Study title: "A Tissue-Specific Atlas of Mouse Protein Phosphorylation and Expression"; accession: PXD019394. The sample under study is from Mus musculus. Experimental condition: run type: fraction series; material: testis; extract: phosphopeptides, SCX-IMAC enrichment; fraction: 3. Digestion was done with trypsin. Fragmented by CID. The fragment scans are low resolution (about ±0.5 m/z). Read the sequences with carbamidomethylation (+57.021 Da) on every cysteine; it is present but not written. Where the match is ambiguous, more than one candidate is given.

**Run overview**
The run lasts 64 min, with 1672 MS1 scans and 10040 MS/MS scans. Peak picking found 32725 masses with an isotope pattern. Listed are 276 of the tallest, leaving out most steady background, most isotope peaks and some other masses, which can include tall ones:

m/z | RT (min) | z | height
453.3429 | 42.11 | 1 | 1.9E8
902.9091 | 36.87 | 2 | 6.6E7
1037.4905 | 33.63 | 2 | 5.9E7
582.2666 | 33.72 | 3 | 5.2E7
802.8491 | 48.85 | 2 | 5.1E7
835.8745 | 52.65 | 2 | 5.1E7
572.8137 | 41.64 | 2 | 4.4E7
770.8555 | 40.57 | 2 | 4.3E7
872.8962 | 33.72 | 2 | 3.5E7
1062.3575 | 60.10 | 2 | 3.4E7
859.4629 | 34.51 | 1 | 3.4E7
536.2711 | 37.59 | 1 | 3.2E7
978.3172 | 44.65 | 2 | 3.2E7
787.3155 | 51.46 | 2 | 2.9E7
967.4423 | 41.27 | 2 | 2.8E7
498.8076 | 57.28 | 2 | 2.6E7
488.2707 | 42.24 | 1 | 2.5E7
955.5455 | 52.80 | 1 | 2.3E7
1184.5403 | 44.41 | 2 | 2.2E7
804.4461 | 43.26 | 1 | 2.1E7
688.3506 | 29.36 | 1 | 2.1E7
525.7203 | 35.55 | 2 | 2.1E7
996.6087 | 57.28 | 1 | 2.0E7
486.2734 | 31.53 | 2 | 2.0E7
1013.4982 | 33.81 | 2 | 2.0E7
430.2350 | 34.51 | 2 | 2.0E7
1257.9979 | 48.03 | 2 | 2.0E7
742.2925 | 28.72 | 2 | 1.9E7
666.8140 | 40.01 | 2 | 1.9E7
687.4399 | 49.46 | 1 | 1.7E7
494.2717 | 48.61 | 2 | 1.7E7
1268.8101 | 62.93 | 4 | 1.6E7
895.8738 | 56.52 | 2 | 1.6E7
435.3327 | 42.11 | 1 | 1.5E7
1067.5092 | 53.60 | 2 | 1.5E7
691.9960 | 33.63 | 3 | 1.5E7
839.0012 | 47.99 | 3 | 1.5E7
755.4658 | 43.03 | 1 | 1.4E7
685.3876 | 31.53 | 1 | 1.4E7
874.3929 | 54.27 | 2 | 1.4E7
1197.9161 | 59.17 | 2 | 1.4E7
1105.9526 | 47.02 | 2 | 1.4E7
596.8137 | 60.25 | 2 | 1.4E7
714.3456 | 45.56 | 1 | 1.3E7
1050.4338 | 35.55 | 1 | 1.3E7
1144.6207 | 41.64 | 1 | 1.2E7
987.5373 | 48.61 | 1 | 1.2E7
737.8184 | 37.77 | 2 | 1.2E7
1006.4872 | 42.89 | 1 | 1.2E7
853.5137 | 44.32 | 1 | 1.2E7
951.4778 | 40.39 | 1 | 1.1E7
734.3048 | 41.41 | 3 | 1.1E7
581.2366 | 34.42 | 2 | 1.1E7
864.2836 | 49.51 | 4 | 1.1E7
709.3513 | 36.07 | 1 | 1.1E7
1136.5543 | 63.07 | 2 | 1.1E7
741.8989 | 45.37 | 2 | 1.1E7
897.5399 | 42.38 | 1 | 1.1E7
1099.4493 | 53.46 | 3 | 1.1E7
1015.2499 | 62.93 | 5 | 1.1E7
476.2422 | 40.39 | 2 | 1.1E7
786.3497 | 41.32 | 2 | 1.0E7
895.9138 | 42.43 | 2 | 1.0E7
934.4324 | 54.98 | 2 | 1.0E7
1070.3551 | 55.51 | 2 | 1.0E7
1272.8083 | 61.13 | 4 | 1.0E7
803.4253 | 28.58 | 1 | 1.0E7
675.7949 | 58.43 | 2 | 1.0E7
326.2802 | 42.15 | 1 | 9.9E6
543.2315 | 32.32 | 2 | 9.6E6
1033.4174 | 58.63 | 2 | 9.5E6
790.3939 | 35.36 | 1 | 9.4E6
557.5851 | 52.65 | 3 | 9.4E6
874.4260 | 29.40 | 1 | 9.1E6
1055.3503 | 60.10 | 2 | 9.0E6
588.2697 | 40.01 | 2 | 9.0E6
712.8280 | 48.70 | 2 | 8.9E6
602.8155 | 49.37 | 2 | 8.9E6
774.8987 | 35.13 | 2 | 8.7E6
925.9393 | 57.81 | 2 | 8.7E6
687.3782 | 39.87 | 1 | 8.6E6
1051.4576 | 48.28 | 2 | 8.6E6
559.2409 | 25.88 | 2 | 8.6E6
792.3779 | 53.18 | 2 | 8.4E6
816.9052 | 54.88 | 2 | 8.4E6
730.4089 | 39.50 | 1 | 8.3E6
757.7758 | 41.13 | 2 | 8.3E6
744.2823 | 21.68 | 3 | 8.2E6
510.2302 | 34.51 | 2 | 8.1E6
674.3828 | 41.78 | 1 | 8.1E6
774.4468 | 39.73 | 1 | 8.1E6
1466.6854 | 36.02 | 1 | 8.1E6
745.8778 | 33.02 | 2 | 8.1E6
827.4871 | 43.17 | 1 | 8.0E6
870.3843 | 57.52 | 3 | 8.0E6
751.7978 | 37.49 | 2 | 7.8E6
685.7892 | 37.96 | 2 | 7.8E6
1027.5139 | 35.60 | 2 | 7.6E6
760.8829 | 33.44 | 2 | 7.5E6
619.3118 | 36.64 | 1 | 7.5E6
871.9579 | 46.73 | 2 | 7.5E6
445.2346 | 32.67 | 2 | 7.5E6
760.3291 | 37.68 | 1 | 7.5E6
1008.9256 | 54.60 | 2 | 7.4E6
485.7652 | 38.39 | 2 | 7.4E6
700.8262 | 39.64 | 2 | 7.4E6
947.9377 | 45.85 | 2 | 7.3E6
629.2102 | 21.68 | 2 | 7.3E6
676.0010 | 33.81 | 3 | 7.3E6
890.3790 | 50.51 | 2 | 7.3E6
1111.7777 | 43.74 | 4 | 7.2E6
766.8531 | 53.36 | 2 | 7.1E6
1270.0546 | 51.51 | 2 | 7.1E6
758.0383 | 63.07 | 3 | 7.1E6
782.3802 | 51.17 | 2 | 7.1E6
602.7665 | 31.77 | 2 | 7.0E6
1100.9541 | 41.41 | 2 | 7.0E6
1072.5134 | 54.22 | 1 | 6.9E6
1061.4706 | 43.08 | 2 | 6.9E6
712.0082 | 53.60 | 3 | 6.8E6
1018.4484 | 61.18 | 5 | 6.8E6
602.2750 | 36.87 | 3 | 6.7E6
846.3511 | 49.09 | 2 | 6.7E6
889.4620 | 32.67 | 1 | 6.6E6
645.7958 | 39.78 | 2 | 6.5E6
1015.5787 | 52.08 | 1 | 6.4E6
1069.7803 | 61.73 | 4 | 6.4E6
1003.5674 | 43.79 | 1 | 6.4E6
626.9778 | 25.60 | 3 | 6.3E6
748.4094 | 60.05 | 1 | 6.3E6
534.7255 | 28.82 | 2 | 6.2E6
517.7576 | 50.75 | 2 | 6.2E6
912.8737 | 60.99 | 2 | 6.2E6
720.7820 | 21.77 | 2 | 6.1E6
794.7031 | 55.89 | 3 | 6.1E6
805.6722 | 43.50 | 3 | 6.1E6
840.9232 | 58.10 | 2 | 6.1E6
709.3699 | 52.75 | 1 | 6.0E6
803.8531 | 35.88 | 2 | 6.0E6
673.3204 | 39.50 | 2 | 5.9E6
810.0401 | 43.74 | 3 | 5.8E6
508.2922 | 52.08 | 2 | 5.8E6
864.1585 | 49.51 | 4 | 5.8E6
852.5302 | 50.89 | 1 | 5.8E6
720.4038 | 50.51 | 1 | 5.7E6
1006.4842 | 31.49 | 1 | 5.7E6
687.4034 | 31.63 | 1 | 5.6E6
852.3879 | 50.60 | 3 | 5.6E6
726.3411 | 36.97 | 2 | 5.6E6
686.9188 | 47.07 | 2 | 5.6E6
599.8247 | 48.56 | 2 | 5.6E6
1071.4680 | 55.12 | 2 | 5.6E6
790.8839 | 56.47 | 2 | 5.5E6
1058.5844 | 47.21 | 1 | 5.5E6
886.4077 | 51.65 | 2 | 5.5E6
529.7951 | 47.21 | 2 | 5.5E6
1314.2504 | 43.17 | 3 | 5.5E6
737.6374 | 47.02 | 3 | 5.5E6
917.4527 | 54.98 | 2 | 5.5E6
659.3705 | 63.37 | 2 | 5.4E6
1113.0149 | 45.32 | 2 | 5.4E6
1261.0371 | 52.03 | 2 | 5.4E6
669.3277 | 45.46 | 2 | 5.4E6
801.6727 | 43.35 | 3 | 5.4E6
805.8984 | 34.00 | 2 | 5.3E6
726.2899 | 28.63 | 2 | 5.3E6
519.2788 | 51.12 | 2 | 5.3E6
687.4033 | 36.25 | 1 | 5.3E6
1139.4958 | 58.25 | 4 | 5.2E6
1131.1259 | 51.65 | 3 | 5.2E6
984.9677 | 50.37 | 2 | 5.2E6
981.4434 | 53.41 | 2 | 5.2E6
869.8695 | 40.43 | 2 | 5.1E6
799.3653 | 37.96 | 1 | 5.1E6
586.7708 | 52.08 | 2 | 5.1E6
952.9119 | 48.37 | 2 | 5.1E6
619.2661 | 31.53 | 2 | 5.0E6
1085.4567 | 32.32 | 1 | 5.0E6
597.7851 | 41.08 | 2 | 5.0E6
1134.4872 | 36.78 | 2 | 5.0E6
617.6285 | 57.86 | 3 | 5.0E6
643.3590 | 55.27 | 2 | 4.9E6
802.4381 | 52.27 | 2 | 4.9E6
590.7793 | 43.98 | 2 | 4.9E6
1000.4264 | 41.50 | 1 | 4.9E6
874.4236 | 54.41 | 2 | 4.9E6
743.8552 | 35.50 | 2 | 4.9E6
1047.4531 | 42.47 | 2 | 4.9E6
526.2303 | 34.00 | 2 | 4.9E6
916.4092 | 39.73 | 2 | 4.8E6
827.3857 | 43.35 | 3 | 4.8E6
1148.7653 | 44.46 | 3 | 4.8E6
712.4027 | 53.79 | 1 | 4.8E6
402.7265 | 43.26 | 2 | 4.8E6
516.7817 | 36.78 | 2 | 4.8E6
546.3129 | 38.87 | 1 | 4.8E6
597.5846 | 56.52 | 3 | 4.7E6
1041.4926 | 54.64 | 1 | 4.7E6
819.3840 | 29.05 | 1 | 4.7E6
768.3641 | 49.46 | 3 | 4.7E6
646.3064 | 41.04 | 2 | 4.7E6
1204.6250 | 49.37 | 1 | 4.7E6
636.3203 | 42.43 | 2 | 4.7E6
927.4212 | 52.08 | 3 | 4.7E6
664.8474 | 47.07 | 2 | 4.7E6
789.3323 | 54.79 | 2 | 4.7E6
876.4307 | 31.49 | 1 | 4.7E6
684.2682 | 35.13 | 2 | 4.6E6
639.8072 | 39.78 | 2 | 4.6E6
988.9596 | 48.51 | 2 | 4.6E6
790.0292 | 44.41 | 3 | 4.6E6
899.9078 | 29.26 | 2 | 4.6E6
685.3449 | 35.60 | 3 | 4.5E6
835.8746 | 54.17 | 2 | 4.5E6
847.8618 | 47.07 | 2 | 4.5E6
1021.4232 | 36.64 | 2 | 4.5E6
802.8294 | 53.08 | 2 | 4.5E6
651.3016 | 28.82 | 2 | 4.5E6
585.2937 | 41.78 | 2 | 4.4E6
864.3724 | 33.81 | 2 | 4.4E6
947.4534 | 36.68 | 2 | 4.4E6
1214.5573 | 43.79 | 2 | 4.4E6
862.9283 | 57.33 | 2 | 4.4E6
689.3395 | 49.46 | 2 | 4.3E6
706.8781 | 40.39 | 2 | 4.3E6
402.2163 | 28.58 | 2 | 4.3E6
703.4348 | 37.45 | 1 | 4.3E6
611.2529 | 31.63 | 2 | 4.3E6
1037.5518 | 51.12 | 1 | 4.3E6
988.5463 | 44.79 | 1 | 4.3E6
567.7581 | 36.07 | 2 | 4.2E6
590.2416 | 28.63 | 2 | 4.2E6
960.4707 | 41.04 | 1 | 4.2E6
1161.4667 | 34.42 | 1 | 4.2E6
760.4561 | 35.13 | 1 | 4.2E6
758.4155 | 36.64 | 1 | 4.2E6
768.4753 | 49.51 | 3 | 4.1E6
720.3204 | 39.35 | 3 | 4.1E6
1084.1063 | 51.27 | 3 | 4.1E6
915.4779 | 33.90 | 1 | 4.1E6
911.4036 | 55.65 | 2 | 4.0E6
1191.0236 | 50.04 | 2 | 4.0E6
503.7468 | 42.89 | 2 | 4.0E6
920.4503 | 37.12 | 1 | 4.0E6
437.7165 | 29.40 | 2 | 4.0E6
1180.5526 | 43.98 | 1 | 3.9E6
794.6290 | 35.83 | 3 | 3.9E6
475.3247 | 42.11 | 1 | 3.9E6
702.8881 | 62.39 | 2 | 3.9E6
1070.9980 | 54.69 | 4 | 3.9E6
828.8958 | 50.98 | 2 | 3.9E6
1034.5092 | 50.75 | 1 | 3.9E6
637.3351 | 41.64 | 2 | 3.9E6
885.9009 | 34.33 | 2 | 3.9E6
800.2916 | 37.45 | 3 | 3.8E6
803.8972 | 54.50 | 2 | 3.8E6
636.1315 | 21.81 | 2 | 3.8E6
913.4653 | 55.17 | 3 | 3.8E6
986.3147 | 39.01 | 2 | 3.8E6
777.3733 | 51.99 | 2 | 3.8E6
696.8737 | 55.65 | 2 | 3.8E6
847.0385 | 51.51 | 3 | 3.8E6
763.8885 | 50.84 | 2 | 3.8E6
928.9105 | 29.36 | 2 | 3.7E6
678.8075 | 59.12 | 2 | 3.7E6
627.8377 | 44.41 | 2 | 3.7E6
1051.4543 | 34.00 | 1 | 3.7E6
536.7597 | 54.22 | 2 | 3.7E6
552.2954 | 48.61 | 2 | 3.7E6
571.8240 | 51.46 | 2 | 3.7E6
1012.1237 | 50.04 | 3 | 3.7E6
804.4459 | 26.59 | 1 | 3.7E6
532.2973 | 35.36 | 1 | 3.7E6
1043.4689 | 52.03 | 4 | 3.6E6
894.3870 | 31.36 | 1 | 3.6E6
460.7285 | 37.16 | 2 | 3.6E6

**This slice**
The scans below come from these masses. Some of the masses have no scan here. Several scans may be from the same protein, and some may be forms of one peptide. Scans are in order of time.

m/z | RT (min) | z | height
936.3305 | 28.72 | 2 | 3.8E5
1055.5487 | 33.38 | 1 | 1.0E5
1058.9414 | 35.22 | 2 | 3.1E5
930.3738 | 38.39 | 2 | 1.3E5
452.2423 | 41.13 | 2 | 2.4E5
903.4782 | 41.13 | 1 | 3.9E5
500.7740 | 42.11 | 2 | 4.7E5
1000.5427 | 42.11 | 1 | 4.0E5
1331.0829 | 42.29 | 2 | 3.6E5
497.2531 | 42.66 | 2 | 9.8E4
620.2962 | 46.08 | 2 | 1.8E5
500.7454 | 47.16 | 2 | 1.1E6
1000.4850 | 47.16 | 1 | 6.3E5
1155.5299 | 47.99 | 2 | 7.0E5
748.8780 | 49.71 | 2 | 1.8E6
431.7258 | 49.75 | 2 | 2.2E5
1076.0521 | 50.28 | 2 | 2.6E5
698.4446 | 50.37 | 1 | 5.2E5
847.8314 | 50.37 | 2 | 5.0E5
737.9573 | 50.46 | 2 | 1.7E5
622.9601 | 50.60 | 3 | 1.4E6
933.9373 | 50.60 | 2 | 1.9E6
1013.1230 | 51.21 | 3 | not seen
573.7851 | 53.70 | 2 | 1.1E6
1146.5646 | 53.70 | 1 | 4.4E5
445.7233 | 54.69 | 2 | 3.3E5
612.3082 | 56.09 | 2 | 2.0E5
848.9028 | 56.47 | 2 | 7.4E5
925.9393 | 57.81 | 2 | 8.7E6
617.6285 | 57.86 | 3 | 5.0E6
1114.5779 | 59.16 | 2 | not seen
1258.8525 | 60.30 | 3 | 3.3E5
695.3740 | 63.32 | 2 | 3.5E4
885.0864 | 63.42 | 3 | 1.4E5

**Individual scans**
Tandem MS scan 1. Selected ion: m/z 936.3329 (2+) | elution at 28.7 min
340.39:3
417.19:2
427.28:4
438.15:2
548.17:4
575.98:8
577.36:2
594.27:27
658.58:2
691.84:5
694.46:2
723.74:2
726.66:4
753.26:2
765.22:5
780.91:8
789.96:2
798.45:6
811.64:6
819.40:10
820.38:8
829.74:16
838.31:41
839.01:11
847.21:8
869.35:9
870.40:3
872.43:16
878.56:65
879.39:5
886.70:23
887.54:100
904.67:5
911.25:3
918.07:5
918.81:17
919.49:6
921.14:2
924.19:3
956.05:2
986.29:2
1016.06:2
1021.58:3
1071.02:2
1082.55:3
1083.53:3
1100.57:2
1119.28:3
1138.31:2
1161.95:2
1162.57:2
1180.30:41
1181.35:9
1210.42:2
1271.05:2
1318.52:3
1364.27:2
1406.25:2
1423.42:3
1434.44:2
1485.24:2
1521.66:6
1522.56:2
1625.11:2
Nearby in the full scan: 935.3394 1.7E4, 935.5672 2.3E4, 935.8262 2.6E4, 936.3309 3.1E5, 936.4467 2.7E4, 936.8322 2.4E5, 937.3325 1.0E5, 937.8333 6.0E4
Top hit: RNS[Phospho]SS[Phospho]PPS[Phospho]PSSMNQR (prob. 0.70)
Peak annotations: 417.19 = y3; 548.17 = y4; 819.40 = y7; 1180.30 = y10; 1434.44 = y12; 438.15 = b3; 575.98 = b9++; 1082.55 = y10-H3PO4; 1162.57 = y10-H2O; 427.28 = b4-H3PO4; 594.27 = b5-H3PO4; 869.35 = b7-NH3; 887.54 = parent-H3PO4++; 870.40 = b7-NH3 13C; 1181.35 = y10 13C

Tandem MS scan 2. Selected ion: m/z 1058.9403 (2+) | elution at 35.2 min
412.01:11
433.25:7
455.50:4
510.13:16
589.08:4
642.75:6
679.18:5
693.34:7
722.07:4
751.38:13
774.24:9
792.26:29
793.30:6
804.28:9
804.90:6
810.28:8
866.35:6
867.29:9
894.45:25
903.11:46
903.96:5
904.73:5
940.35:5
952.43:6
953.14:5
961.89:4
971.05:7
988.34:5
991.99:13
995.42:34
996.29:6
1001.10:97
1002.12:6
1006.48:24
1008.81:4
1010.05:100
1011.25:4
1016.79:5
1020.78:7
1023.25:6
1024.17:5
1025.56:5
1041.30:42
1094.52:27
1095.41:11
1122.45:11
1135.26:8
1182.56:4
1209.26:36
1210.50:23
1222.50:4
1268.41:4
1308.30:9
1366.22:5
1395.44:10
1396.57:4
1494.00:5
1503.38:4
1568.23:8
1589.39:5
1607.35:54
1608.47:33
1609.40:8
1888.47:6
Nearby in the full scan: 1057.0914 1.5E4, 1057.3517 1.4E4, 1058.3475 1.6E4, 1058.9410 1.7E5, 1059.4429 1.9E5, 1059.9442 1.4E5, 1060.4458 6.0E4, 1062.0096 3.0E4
Top hit: ITS[Phospho]QPDSVDVEDCASSAQK (prob. 0.65); else IT[Phospho]SQPDSVDVEDCASSAQK (prob. 0.30)
The doubt is over which residue is modified.
Peak annotations, assuming the first: 433.25 = y4; 751.38 = y7; 866.35 = y8; 995.42 = y9; 1094.52 = y10; 1209.26 = y11; 1308.30 = y12; 1395.44 = y13; 1607.35 = y15; 804.28 = y15++; 510.13 = b4; 722.07 = b6; 1023.25 = b9; 1122.45 = b10; 903.11 = y17-H3PO4++; 412.01 = b4-H3PO4; 589.08 = b5-H2O; 792.26 = b7-NH3; 810.28 = b8-H3PO4; 1006.48 = b9-NH3; 1268.41 = b12-H3PO4; 1010.05 = parent-H3PO4++; 793.30 = b7-NH3 13C; 996.29 = y9 13C; 1024.17 = b9 13C; 1095.41 = y10 13C; 1396.57 = y13 13C; 1608.47 = y15 13C

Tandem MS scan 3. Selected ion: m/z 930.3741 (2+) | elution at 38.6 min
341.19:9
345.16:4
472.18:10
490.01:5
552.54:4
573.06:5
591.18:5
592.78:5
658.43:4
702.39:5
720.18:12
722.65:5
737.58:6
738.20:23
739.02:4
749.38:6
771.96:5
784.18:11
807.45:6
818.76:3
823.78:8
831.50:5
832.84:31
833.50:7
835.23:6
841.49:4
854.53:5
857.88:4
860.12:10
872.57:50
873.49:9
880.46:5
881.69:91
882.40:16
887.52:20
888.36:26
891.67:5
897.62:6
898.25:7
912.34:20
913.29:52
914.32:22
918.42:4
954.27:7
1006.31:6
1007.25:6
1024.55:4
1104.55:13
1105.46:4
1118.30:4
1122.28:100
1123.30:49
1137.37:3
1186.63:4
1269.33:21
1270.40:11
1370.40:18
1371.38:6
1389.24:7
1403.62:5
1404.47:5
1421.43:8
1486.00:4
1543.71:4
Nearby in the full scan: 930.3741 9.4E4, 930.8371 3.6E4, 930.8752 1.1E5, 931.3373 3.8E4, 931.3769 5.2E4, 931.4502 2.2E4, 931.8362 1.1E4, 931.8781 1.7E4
Top hit: MDAGDTFPATEESS[Phospho]PPK (prob. 0.70); else MDAGDTFPATEES[Phospho]SPPK (prob. 0.25)
The doubt is over which residue is modified.
Peak annotations, assuming the first: 341.19 = y3; 954.27 = y8; 1122.28 = y10; 1269.33 = y11; 1370.40 = y12; 591.18 = b6; 738.20 = b7; 722.65 = y14-H3PO4++; 472.18 = b5-H2O; 573.06 = b6-H2O; 720.18 = b7-H2O; 888.36 = b9-H2O; 1118.30 = b11-H2O; 1421.43 = b14-H3PO4; 881.69 = parent-H3PO4++; 739.02 = b7 13C; 1123.30 = y10 13C; 1270.40 = y11 13C; 1371.38 = y12 13C

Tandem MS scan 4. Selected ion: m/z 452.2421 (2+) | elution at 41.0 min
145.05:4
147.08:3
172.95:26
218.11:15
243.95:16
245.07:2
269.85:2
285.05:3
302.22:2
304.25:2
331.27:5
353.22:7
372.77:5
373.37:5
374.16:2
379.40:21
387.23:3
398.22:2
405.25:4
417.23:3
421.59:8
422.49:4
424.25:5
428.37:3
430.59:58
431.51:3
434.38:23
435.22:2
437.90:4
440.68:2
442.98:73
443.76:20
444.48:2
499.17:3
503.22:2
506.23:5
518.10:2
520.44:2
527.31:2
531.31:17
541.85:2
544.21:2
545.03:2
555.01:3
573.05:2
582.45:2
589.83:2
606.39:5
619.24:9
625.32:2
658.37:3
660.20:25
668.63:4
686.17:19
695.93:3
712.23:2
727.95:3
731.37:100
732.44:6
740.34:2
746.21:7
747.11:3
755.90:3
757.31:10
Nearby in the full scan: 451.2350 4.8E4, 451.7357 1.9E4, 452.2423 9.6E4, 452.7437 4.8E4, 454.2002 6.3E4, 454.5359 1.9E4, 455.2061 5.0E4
Top hit: [Carbamyl]-EAESLIAK (prob. 0.90)
Peak annotations: 147.08 = y1; 218.11 = y2; 331.27 = y3; 531.31 = y5; 660.20 = y6; 731.37 = y7; 172.95 = b1; 243.95 = b2; 686.17 = b6; 757.31 = b7; 145.05 = a1; 442.98 = parent-H2O++; 732.44 = y7 13C

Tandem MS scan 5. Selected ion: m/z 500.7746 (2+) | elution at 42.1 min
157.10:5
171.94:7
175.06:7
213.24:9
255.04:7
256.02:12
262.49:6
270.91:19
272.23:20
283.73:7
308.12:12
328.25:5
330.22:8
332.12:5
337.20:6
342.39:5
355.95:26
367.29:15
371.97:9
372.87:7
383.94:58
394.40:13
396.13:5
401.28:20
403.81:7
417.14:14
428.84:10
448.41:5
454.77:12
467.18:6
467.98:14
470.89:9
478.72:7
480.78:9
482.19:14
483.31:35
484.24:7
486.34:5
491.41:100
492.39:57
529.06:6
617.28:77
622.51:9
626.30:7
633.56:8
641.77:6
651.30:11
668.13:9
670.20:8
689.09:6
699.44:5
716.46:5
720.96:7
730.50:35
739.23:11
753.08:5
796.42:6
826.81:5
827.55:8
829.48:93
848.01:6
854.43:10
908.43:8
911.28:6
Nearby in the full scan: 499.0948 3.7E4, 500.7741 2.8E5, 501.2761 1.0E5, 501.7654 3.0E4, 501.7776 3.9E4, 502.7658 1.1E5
Top hit: [Carbamyl]-QVLNQIDK (prob. 0.90)
Peak annotations: 617.28 = y5; 730.50 = y6; 829.48 = y7; 171.94 = b1; 270.91 = b2; 383.94 = b3; 626.30 = b5; 739.23 = b6; 854.43 = b7; 367.29 = b3-NH3; 491.41 = parent-H2O++

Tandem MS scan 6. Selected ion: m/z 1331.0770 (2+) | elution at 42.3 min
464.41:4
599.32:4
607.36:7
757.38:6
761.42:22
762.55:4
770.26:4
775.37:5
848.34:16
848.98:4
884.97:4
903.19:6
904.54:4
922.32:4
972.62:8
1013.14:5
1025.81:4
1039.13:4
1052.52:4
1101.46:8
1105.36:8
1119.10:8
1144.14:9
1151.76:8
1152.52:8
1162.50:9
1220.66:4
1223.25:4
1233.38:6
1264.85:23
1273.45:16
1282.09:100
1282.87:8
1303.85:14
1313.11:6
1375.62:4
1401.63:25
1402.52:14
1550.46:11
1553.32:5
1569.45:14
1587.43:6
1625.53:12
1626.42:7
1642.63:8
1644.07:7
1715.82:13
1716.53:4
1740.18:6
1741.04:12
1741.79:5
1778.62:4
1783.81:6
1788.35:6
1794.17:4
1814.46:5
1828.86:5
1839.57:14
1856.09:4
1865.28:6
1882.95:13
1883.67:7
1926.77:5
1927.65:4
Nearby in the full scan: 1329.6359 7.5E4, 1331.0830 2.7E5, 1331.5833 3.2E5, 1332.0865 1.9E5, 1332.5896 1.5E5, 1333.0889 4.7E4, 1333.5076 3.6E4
Top hit: DTAATFQSVDGS[Phospho]PQAEQSPLESTSK (prob. 0.98)
Peak annotations: 761.42 = y7; 848.34 = y8; 1105.36 = y10; 1401.63 = y13; 1625.53 = y15; 1839.57 = y17; 1926.77 = y18; 1101.46 = y20++; 1223.25 = y23++; 1273.45 = y24++; 607.36 = b6; 1550.46 = y14-H2O; 1642.63 = y16-H3PO4; 1828.86 = y18-H3PO4; 1052.52 = y20-H3PO4++; 1162.50 = b12-H3PO4; 1587.43 = b16-H3PO4; 1715.82 = b17-H3PO4; 1883.67 = b18-NH3; 1282.09 = parent-H3PO4++; 762.55 = y7 13C; 1402.52 = y13 13C; 1626.42 = y15 13C; 1927.65 = y18 13C

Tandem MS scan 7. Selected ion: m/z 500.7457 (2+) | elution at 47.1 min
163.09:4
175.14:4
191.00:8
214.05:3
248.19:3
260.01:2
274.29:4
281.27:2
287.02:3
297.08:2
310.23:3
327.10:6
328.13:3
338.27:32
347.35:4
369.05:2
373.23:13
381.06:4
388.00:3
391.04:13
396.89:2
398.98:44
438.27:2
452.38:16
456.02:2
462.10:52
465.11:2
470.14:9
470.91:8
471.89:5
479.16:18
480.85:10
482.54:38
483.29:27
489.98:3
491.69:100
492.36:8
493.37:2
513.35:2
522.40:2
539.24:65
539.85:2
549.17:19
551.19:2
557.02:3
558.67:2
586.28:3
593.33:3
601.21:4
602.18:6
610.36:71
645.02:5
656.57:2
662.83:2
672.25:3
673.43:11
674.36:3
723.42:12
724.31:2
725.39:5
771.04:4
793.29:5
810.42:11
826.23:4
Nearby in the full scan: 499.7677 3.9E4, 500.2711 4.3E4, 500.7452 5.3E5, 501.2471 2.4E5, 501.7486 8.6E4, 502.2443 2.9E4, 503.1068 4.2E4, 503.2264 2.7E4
Top hit: [Carbamyl]-FSIASNYR (prob. 0.90)
Peak annotations: 175.14 = y1; 338.27 = y2; 452.38 = y3; 539.24 = y4; 610.36 = y5; 723.42 = y6; 810.42 = y7; 191.00 = b1; 391.04 = b3; 462.10 = b4; 549.17 = b5; 826.23 = b7; 593.33 = y5-NH3; 260.01 = b2-H2O; 373.23 = b3-H2O; 163.09 = a1; 491.69 = parent-H2O++; 724.31 = y6 13C

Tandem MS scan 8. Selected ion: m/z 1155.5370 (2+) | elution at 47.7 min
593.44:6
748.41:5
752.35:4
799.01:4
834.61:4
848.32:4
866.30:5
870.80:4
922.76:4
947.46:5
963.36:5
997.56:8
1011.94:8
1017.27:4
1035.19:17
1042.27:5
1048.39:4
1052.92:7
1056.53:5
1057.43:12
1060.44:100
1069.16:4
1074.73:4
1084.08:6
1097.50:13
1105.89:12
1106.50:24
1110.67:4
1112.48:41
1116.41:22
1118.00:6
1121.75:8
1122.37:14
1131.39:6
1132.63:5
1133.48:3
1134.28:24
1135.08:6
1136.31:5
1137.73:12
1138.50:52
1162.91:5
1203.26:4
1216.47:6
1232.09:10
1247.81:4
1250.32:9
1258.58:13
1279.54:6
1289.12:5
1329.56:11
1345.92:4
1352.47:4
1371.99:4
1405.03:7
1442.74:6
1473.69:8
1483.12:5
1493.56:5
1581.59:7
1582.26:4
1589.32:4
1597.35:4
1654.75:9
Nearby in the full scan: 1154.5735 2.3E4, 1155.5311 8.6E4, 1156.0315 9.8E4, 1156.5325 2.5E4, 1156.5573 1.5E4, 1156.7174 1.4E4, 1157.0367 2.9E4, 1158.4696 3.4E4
Top hit: S[Phospho]ISSSNPDLAVVPGSVDDEVSR (prob. 0.45); else SISSS[Phospho]NPDLAVVPGSVDDEVSR (prob. 0.30); else SISS[Phospho]SNPDLAVVPGSVDDEVSR (prob. 0.10); else SIS[Phospho]SSNPDLAVVPGSVDDEVSR (prob. 0.05)
The doubt is over which residue is modified.
Peak annotations, assuming the first: 1060.44 = y10; 1258.58 = y12; 1442.74 = y14; 1654.75 = y16; 1250.32 = b12; 1035.19 = b10-NH3; 1134.28 = b11-NH3; 1473.69 = b15-H2O; 1329.56 = y13 or b13-H2O; 1106.50 = parent-H3PO4++; 1135.08 = b11-NH3 13C

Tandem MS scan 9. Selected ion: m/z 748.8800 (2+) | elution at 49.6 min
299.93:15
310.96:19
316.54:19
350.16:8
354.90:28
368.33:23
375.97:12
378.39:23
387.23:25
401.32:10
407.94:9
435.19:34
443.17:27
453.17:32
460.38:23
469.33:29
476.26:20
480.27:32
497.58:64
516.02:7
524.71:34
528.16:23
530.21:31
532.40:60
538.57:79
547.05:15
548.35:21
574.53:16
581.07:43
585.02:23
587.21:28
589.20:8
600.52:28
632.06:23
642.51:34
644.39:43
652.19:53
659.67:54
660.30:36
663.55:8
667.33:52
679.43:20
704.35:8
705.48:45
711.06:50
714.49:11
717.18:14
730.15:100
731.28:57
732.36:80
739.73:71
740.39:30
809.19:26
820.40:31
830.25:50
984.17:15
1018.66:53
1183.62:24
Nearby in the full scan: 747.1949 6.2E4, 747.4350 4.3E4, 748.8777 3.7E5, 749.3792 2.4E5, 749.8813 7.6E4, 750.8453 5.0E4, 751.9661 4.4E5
Top hit: not identified

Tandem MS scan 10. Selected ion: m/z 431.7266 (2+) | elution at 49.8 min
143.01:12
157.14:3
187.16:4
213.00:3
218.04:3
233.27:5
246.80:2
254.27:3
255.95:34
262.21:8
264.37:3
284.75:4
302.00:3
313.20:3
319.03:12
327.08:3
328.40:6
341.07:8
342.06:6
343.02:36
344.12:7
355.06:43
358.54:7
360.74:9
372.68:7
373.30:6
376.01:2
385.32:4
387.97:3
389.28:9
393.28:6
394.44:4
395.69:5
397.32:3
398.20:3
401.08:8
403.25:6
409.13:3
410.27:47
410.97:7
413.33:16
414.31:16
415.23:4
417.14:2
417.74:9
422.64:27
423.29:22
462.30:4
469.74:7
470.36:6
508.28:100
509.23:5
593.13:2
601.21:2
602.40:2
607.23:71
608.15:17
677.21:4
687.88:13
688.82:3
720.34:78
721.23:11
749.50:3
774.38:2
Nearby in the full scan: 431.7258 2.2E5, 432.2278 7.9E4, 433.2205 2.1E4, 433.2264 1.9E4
Top hit: [Carbamyl]-VLVDMSR (prob. 0.90)
Peak annotations: 262.21 = y2; 393.28 = y3; 508.28 = y4; 607.23 = y5; 720.34 = y6; 360.74 = y6++; 143.01 = b1; 255.95 = b2; 355.06 = b3; 601.21 = b5; 157.14 = y1-H2O; 422.64 = parent-H2O++; 509.23 = y4 13C; 608.15 = y5 13C; 721.23 = y6 13C

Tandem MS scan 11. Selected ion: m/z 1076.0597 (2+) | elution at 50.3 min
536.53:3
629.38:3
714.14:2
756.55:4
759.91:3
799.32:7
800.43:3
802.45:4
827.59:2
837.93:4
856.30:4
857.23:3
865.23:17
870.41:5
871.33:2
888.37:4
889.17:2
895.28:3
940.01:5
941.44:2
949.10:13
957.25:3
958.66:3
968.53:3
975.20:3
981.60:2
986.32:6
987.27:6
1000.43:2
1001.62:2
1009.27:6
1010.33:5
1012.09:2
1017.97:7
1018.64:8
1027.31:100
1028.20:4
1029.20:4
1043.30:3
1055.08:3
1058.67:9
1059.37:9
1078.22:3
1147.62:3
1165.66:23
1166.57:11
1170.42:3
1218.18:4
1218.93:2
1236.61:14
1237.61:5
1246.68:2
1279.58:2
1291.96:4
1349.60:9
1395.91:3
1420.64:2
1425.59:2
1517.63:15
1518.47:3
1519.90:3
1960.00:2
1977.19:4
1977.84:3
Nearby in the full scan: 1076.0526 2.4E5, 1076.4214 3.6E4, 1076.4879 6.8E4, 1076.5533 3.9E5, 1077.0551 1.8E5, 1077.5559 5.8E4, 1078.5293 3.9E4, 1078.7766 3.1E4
Top hit: SS[Phospho]PAPNPALASPGPAQLQLVR (prob. 0.70); else S[Phospho]SPAPNPALASPGPAQLQLVR (prob. 0.30)
The doubt is over which residue is modified.
Peak annotations, assuming the first: 756.55 = y6; 827.59 = y7; 981.60 = y9; 1165.66 = y11; 1236.61 = y12; 1349.60 = y13; 1420.64 = y14; 1517.63 = y15; 865.23 = y17++; 949.10 = y19++; 986.32 = b10; 1170.42 = b12; 1147.62 = y11-H2O; 714.14 = b7-NH3; 888.37 = b10-H3PO4; 968.53 = b10-H2O; 975.20 = b11-H3PO4; 1425.59 = b16-H3PO4; 1960.00 = b20-NH3; 1027.31 = parent-H3PO4++; 1166.57 = y11 13C; 1237.61 = y12 13C; 1518.47 = y15 13C

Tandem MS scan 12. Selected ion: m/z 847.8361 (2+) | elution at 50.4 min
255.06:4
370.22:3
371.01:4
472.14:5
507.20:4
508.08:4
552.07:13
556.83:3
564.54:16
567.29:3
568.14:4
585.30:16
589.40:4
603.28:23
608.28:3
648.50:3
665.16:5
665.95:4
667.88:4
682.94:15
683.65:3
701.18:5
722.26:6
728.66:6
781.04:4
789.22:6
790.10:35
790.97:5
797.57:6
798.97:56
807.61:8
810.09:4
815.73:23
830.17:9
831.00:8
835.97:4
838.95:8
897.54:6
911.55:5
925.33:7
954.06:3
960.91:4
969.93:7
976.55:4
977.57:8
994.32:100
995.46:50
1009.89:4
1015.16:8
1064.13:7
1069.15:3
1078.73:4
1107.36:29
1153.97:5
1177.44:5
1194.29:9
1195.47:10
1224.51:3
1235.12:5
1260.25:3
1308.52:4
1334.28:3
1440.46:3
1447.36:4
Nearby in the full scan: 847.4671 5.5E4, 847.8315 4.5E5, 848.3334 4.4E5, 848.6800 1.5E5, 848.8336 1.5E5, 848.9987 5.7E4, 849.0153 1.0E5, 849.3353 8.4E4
Top hit: S[Phospho]SDMSLPDSMGAFNR (prob. 0.60); else SS[Phospho]DMSLPDSMGAFNR (prob. 0.35)
The doubt is over which residue is modified.
Peak annotations, assuming the first: 507.20 = y4; 994.32 = y9; 1107.36 = y10; 1194.29 = y11; 1440.46 = y13; 255.06 = b2; 701.18 = b6; 1177.44 = y11-NH3; 603.28 = b6-H3PO4; 682.94 = b6-H2O; 798.97 = parent-H3PO4++; 995.46 = y9 13C

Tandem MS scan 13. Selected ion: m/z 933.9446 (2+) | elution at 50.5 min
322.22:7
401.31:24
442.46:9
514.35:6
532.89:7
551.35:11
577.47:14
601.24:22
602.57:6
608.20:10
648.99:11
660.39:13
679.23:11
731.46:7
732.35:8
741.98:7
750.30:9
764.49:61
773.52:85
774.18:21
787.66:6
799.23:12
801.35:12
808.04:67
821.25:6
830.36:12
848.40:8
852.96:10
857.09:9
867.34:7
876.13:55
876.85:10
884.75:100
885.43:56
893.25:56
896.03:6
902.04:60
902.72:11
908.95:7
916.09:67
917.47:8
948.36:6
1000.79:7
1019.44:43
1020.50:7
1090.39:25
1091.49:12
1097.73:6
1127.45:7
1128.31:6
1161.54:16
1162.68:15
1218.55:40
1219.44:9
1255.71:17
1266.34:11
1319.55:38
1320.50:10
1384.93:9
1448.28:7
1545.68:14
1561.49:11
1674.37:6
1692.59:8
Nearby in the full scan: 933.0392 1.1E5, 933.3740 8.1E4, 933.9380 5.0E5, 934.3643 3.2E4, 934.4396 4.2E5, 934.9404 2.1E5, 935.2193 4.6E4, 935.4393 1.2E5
Top hit: GPS[Phospho]PETGAAAM[Oxidation]AESIIIR (prob. 0.99)
Peak annotations: 401.31 = y3; 514.35 = y4; 601.24 = y5; 801.35 = y7; 948.36 = y8; 1019.44 = y9; 1090.39 = y10; 1161.54 = y11; 1218.55 = y12; 1319.55 = y13; 660.39 = y13++; 1545.68 = y15; 773.52 = y15++; 857.09 = y16++; 648.99 = b6; 1266.34 = b13; 1692.59 = b17; 764.49 = y15-H2O++; 808.04 = y16-H3PO4++; 608.20 = b7-H3PO4; 679.23 = b8-H3PO4; 750.30 = b9-H3PO4; 821.25 = b10-H3PO4; 1561.49 = b16-H2O; 884.75 = parent-H3PO4++; 1020.50 = y9 13C; 1091.49 = y10 13C; 1219.44 = y12 13C; 1320.50 = y13 13C

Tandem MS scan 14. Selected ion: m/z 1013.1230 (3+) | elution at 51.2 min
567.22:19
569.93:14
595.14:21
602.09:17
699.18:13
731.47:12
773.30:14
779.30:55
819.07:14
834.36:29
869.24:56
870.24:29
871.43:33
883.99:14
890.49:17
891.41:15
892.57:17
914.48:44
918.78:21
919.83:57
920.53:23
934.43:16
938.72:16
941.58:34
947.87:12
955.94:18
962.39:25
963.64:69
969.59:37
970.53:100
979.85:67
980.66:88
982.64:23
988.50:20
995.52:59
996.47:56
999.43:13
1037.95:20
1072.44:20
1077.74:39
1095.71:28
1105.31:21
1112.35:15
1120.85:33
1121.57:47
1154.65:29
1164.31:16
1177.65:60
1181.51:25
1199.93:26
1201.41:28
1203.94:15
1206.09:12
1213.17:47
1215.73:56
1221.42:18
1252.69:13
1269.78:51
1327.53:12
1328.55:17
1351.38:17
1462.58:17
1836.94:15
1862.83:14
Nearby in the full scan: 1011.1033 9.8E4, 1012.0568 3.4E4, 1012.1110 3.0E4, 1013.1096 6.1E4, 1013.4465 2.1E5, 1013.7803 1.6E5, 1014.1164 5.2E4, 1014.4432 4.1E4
Top hit: EVGDVIALSDISPSGAADHS[Phospho]QEPS[Phospho]PVGSR (prob. 0.35); else EVGDVIALSDISPS[Phospho]GAADHSQEPS[Phospho]PVGSR (prob. 0.35); else EVGDVIALSDISPSGAADHS[Phospho]QEPSPVGS[Phospho]R (prob. 0.10); else EVGDVIALSDISPS[Phospho]GAADHSQEPSPVGS[Phospho]R (prob. 0.05)
The doubt is over which residue is modified.
Peak annotations, assuming the first: 779.30 = y7; 871.43 = y16++; 919.83 = y17++; 963.64 = y18++; 1077.74 = y20++; 1120.85 = y21++; 1177.65 = y22++; 1269.78 = y24++; 970.53 = y28+++; 999.43 = b10; 914.48 = y18-H3PO4++; 1164.31 = y23-H3PO4++; 1327.53 = y26-H3PO4++; 1181.51 = b12-H2O; 1213.17 = y23++ or b24-H3PO4++; 980.66 = parent-H3PO4+++

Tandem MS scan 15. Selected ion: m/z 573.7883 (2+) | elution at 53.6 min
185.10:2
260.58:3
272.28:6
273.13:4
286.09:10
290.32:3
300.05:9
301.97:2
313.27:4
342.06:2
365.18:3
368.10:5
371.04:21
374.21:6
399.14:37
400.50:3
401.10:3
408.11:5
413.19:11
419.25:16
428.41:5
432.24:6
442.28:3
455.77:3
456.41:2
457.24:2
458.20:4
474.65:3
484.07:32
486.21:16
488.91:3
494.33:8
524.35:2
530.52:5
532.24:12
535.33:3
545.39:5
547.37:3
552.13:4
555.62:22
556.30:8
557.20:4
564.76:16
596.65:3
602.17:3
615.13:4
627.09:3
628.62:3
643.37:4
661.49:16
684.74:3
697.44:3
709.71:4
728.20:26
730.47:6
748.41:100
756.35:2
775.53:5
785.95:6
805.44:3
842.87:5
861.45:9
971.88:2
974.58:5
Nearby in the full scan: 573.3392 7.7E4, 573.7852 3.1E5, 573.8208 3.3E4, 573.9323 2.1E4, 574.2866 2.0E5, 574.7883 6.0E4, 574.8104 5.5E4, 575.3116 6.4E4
Top hit: [Carbamyl]-ELISELDER (prob. 0.90)
Peak annotations: 419.25 = y3; 532.24 = y4; 661.49 = y5; 748.41 = y6; 861.45 = y7; 974.58 = y8; 286.09 = b2; 399.14 = b3; 486.21 = b4; 728.20 = b6; 401.10 = y3-H2O; 643.37 = y5-H2O; 371.04 = a3; 564.76 = parent-H2O++

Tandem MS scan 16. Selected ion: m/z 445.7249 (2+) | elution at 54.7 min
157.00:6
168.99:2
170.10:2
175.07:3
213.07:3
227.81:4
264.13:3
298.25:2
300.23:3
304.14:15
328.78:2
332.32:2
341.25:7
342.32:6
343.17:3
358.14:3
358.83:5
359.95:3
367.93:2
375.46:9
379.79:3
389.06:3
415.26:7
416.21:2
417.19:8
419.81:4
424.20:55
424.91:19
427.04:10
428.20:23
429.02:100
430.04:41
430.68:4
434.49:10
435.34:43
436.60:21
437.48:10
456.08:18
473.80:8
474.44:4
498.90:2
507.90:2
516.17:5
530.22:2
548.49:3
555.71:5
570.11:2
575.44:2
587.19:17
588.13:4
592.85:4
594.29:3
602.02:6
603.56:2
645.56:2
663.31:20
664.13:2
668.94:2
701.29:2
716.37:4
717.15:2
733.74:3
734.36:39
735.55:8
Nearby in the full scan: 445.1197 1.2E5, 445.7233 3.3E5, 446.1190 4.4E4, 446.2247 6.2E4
Top hit: [Carbamyl]-LADLMER (prob. 0.70); else GVADMLER (prob. 0.20)
More than one peptide fits the precursor and some of the fragments.
Peak annotations, assuming the first: 175.07 = y1; 304.14 = y2; 435.34 = y3; 663.31 = y5; 734.36 = y6; 456.08 = b4; 587.19 = b5; 417.19 = y3-H2O; 428.20 = a4; 436.60 = parent-H2O++; 588.13 = b5 13C; 664.13 = y5 13C; 735.55 = y6 13C

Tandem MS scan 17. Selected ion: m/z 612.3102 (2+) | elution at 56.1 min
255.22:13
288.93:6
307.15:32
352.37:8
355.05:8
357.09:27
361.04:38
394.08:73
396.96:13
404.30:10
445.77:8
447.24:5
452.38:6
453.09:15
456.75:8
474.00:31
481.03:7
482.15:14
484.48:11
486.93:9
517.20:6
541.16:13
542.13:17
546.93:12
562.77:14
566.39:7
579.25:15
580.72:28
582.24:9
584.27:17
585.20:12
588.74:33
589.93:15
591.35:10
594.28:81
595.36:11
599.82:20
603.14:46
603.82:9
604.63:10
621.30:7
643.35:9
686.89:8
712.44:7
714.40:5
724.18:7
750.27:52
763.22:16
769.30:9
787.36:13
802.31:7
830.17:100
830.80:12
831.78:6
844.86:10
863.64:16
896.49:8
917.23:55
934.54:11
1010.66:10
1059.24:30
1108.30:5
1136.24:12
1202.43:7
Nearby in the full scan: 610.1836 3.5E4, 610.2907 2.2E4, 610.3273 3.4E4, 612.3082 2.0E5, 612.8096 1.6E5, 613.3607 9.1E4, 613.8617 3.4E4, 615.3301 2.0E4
Top hit: [Carbamyl]-FVALENISCK (prob. 0.90)
Peak annotations: 307.15 = y2; 394.08 = y3; 621.30 = y5; 750.27 = y6; 934.54 = y8; 517.20 = y9++; 361.04 = b3; 474.00 = b4; 830.17 = b7; 917.23 = b8; 288.93 = y2-H2O; 802.31 = a7

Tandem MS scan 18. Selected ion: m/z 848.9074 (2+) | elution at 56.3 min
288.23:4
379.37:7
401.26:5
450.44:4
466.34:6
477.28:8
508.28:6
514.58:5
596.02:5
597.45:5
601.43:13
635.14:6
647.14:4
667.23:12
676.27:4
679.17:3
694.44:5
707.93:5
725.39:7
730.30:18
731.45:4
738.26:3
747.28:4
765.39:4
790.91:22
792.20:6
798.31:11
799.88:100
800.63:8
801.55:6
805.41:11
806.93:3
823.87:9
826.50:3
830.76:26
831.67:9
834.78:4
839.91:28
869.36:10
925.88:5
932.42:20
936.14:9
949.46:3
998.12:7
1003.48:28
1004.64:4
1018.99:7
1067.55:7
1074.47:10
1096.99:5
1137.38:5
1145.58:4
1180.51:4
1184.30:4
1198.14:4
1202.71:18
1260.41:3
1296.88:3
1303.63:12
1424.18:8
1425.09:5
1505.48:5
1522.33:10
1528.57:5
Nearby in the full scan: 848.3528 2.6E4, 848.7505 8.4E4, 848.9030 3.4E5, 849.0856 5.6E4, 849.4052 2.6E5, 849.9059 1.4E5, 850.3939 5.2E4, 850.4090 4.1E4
Compared with scan 13, this peptide measures about 170.07 Da lighter. The peaks in common include that scan's y3 and y5. Shifted by that mass: scan 13's b17 to 1522.33 (b15 here).
Top hit: S[Phospho]PETGAAAMAESIIIR (prob. 0.75); else SPET[Phospho]GAAAMAESIIIR (prob. 0.20)
The doubt is over which residue is modified.
Peak annotations, assuming the first: 288.23 = y2; 401.26 = y3; 601.43 = y5; 730.30 = y6; 932.42 = y8; 1003.48 = y9; 1074.47 = y10; 1145.58 = y11; 1202.71 = y12; 1303.63 = y13; 1522.33 = b15; 596.02 = b7-H3PO4; 676.27 = b7-H2O; 667.23 = b8-H3PO4; 747.28 = b8-H2O; 798.31 = b9-H3PO4; 869.36 = b10-H3PO4; 799.88 = parent-H3PO4++; 839.91 = parent-H2O++; 731.45 = y6 13C; 1004.64 = y9 13C

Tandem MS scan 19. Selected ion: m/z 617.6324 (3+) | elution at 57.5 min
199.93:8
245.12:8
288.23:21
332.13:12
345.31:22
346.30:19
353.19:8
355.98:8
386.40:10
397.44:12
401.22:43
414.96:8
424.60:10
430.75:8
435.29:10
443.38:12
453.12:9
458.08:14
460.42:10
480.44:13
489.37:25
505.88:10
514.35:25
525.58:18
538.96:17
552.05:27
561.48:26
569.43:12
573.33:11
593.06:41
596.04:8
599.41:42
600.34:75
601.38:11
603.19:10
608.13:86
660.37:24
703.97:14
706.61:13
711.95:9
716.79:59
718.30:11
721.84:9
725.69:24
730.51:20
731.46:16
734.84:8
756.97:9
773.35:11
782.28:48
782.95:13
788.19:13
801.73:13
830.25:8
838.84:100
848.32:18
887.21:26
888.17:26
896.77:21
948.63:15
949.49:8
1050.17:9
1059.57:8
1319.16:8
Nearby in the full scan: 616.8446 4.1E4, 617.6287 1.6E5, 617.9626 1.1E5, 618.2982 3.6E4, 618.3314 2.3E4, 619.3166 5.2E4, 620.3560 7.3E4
Relative to scan 13, the neutral mass is about 16.00 Da lighter. The peaks in common include that scan's y3, y4 and y5.
Top hit: GPS[Phospho]PETGAAAMAESIIIR (prob. 0.90); else GPSPET[Phospho]GAAAMAESIIIR (prob. 0.10)
The doubt is over which residue is modified.
Peak annotations, assuming the first: 288.23 = y2; 401.22 = y3; 514.35 = y4; 601.38 = y5; 730.51 = y6; 573.33 = y11++; 848.32 = b9; 424.60 = b9++; 460.42 = b10++; 525.58 = b11++; 561.48 = b12++; 725.69 = b15++; 782.28 = b16++; 838.84 = b17++; 593.06 = y12-H2O++; 608.13 = b7-H3PO4; 660.37 = b14-H2O++; 773.35 = b16-H2O++; 716.79 = y14++ or b15-H2O++

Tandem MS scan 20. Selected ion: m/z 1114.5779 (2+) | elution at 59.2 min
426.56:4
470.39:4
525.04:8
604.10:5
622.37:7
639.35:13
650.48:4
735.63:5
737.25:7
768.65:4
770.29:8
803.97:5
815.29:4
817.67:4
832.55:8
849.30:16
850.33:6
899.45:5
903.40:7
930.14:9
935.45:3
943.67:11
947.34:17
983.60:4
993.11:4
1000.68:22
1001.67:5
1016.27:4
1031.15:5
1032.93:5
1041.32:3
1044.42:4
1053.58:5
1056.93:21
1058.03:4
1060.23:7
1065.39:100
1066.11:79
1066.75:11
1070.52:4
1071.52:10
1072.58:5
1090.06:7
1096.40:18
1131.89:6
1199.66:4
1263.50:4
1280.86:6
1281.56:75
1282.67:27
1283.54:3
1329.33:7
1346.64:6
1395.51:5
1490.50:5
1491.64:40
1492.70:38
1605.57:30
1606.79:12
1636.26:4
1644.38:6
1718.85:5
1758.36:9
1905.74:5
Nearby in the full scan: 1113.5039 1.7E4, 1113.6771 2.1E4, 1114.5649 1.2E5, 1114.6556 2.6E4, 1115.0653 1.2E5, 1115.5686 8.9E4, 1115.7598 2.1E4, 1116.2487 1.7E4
Top hit: NEVS[Phospho]LNPLPLATEEGNPLLK (prob. 0.90)
Peak annotations: 470.39 = y4; 770.29 = y7; 899.45 = y8; 1000.68 = y9; 1071.52 = y10; 1281.56 = y12; 1491.64 = y14; 1605.57 = y15; 1718.85 = y16; 943.67 = y17++; 993.11 = y18++; 737.25 = b6; 947.34 = b8; 1044.42 = b9; 1329.33 = b12; 1758.36 = b16; 1053.58 = y10-H2O; 1263.50 = y12-H2O; 525.04 = b5-H3PO4; 639.35 = b6-H3PO4; 849.30 = b8-H3PO4; 930.14 = b8-NH3; 1016.27 = a9; 1065.39 = parent-H3PO4++; 850.33 = b8-H3PO4 13C; 1001.67 = y9 13C; 1072.58 = y10 13C; 1282.67 = y12 13C; 1492.70 = y14 13C

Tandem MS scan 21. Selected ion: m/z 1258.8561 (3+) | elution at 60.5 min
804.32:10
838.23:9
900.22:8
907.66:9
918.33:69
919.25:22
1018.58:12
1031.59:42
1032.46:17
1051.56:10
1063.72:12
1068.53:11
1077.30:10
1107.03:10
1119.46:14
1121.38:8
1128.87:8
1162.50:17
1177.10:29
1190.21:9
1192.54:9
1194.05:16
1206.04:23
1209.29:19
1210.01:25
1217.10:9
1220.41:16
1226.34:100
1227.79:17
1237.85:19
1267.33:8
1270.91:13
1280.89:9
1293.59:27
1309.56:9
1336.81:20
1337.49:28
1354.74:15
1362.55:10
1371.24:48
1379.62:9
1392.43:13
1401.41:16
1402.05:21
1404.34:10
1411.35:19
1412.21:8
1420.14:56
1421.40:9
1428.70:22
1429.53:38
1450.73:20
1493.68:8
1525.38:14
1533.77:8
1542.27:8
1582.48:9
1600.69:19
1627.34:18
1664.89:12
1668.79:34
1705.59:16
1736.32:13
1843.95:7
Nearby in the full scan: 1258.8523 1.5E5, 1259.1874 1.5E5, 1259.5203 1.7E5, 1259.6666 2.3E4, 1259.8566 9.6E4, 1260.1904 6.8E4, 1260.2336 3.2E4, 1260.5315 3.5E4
Top hit: FTVDLDS[Phospho]DEDFSGLDEKDEDEDFLPLDAT[Phospho]PPK (prob. 0.80); else FT[Phospho]VDLDSDEDFSGLDEKDEDEDFLPLDAT[Phospho]PPK (prob. 0.15)
The doubt is over which residue is modified.
Peak annotations, assuming the first: 918.33 = y8; 1031.59 = y9; 1293.59 = y11; 1077.30 = y18++; 1162.50 = y20++; 1206.04 = y21++; 1337.49 = y23++; 1402.05 = y24++; 1210.01 = y31+++; 1177.10 = b20++; 1429.53 = b24++; 1627.34 = b28++; 1493.68 = y26-H3PO4++; 1533.77 = y26-H2O++; 1192.54 = b21-H3PO4++; 1420.14 = b24-H2O++; 1428.70 = b25-H3PO4++; 1668.79 = b29-H3PO4++; 804.32 = y7-NH3 or y21+++; 1119.46 = b10-H3PO4 or b19++; 1226.34 = parent-H3PO4+++; 919.25 = y8 13C; 1032.46 = y9 13C

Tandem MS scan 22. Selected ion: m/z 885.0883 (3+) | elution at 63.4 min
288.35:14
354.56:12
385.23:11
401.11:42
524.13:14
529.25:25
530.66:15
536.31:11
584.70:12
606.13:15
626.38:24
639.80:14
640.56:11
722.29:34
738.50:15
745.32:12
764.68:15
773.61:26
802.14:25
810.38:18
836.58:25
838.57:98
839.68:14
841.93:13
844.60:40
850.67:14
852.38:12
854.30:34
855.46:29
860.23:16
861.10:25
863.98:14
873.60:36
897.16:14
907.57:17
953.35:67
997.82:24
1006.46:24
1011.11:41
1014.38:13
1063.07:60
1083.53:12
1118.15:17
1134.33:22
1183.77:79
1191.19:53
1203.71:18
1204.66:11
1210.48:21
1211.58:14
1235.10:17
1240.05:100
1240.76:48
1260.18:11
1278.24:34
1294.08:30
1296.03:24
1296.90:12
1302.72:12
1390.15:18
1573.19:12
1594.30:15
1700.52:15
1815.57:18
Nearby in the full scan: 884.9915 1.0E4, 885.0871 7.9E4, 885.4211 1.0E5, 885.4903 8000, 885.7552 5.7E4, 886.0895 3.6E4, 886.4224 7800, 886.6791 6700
Top hit: LLQAAEDS[Phospho]DGSEFQEDPVLQLLR (prob. 0.50); else LLQAAEDSDGS[Phospho]EFQEDPVLQLLR (prob. 0.40)
The doubt is over which residue is modified.
Peak annotations, assuming the first: 401.11 = y3; 529.25 = y4; 838.57 = y7; 953.35 = y8; 1210.48 = y10; 873.60 = y15++; 626.38 = b6; 584.70 = b11++; 722.29 = b13++; 1700.52 = b15; 850.67 = b15++; 1815.57 = b16; 1006.46 = b18++; 1063.07 = b19++; 1183.77 = b21++; 1240.05 = b22++; 810.38 = b8-H3PO4; 639.80 = b12-H2O++; 802.14 = b15-H3PO4++; 841.93 = b15-H2O++; 1118.15 = b20-H2O++; 1134.33 = b21-H3PO4++; 1191.19 = b22-H3PO4++; 1014.38 = y17++ or b19-H3PO4++; 852.38 = parent-H3PO4+++; 839.68 = y7 13C; 1211.58 = y10 13C

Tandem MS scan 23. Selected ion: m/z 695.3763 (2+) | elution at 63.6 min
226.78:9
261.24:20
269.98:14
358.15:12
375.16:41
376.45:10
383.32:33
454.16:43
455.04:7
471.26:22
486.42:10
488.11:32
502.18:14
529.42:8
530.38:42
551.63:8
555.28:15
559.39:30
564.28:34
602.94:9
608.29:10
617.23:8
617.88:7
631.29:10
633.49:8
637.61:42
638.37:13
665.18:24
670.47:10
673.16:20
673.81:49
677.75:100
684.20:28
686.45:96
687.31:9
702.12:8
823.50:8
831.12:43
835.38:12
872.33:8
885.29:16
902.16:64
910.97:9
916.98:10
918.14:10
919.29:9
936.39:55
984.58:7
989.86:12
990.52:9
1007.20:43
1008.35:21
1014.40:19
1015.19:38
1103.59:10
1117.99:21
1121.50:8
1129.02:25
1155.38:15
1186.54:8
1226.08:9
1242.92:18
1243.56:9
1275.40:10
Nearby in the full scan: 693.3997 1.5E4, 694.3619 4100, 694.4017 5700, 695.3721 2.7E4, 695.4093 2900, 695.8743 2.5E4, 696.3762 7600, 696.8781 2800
Top hit: [Carbamyl]-LLLATM[Oxidation]EALNGGK (prob. 0.90)
Peak annotations: 261.24 = y3; 375.16 = y4; 488.11 = y5; 559.39 = y6; 835.38 = y8; 936.39 = y9; 1007.20 = y10; 617.23 = y12++; 269.98 = b2; 383.32 = b3; 454.16 = b4; 555.28 = b5; 702.12 = b6; 831.12 = b7; 902.16 = b8; 1015.19 = b9; 1186.54 = b11; 1243.56 = b12; 551.63 = y11-H2O++; 684.20 = b6-H2O; 686.45 = parent-H2O++; 455.04 = b4 13C; 1008.35 = y10 13C

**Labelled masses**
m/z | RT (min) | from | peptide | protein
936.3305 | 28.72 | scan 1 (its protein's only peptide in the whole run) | RNS[Phospho]SS[Phospho]PPS[Phospho]PSSMNQR (uncertain) | Irf2bp2, if the peptide is right (rests on one peptide)
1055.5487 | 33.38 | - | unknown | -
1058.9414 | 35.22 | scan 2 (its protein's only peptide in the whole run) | ITS[Phospho]QPDSVDVEDCASSAQK (site uncertain) | Cep72 (rests on one peptide)
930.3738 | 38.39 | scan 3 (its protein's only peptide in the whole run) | MDAGDTFPATEESS[Phospho]PPK (site uncertain) | Setd2 (rests on one peptide)
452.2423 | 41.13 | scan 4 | [Carbamyl]-EAESLIAK | Cct2
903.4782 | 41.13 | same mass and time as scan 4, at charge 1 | [Carbamyl]-EAESLIAK | Cct2
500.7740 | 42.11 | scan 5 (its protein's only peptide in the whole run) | [Carbamyl]-QVLNQIDK | Ahsg (rests on one peptide)
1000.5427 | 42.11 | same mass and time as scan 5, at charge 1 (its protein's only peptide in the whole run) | [Carbamyl]-QVLNQIDK | Ahsg (rests on one peptide)
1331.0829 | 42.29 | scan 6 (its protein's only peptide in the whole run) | DTAATFQSVDGS[Phospho]PQAEQSPLESTSK | Zc3hc1 (rests on one peptide)
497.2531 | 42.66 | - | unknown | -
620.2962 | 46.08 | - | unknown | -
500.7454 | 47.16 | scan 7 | [Carbamyl]-FSIASNYR | Serpina3k
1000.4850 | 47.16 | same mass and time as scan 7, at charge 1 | [Carbamyl]-FSIASNYR | Serpina3k
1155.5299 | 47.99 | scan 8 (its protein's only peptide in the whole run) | S[Phospho]ISSSNPDLAVVPGSVDDEVSR (site uncertain) | Dock6 (rests on one peptide)
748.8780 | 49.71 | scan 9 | unknown | -
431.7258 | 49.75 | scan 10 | [Carbamyl]-VLVDMSR | Cct2
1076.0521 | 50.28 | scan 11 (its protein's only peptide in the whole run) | SS[Phospho]PAPNPALASPGPAQLQLVR (site uncertain) | Kank3 (rests on one peptide)
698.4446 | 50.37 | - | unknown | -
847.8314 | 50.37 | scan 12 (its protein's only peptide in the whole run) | S[Phospho]SDMSLPDSMGAFNR (site uncertain) | Tmem255a (rests on one peptide)
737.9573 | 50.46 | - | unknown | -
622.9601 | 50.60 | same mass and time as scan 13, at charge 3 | GPS[Phospho]PETGAAAM[Oxidation]AESIIIR | Nploc4
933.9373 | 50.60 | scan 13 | GPS[Phospho]PETGAAAM[Oxidation]AESIIIR | Nploc4
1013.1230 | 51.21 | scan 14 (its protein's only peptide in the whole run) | EVGDVIALSDISPSGAADHS[Phospho]QEPS[Phospho]PVGSR (site uncertain) | Gramd1a (rests on one peptide)
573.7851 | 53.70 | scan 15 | [Carbamyl]-ELISELDER | Serpina3k
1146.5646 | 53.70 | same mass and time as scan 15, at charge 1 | [Carbamyl]-ELISELDER | Serpina3k
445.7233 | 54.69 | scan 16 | [Carbamyl]-LADLMER (uncertain) | Aldh1a1 (or a close relative), if the peptide is right
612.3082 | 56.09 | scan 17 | [Carbamyl]-FVALENISCK | Nploc4
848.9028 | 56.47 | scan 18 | S[Phospho]PETGAAAMAESIIIR (site uncertain) | Nploc4
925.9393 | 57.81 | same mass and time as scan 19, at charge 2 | GPS[Phospho]PETGAAAMAESIIIR (site uncertain) | Nploc4
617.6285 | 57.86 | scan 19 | GPS[Phospho]PETGAAAMAESIIIR (site uncertain) | Nploc4
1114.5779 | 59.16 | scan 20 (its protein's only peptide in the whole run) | NEVS[Phospho]LNPLPLATEEGNPLLK | Slc1a5 (rests on one peptide)
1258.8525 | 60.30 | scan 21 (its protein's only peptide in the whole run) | FTVDLDS[Phospho]DEDFSGLDEKDEDEDFLPLDAT[Phospho]PPK (site uncertain) | Top2a (rests on one peptide)
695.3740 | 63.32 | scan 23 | [Carbamyl]-LLLATM[Oxidation]EALNGGK | Aldh1a1
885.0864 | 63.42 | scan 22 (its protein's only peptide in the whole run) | LLQAAEDS[Phospho]DGSEFQEDPVLQLLR (site uncertain) | Proser3 (rests on one peptide)

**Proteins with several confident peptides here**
- Scans 4 and 10: 2 peptides of T-complex protein 1 subunit beta (Cct2, P80314). These scans cover residues 83-89 and 112-119 of its 535 residues.
- Scans 7 and 15: 2 peptides of Serine protease inhibitor A3K (Serpina3k, P07759). These scans cover residues 193-201 and 315-322 of its 418 residues.
- Scans 13, 17, 18 and 19: 3 peptides of Nuclear protein localization protein 4 homolog (Nploc4, A0A991EQV5). These scans cover residues 34-51 and 223-232 of its 651 residues.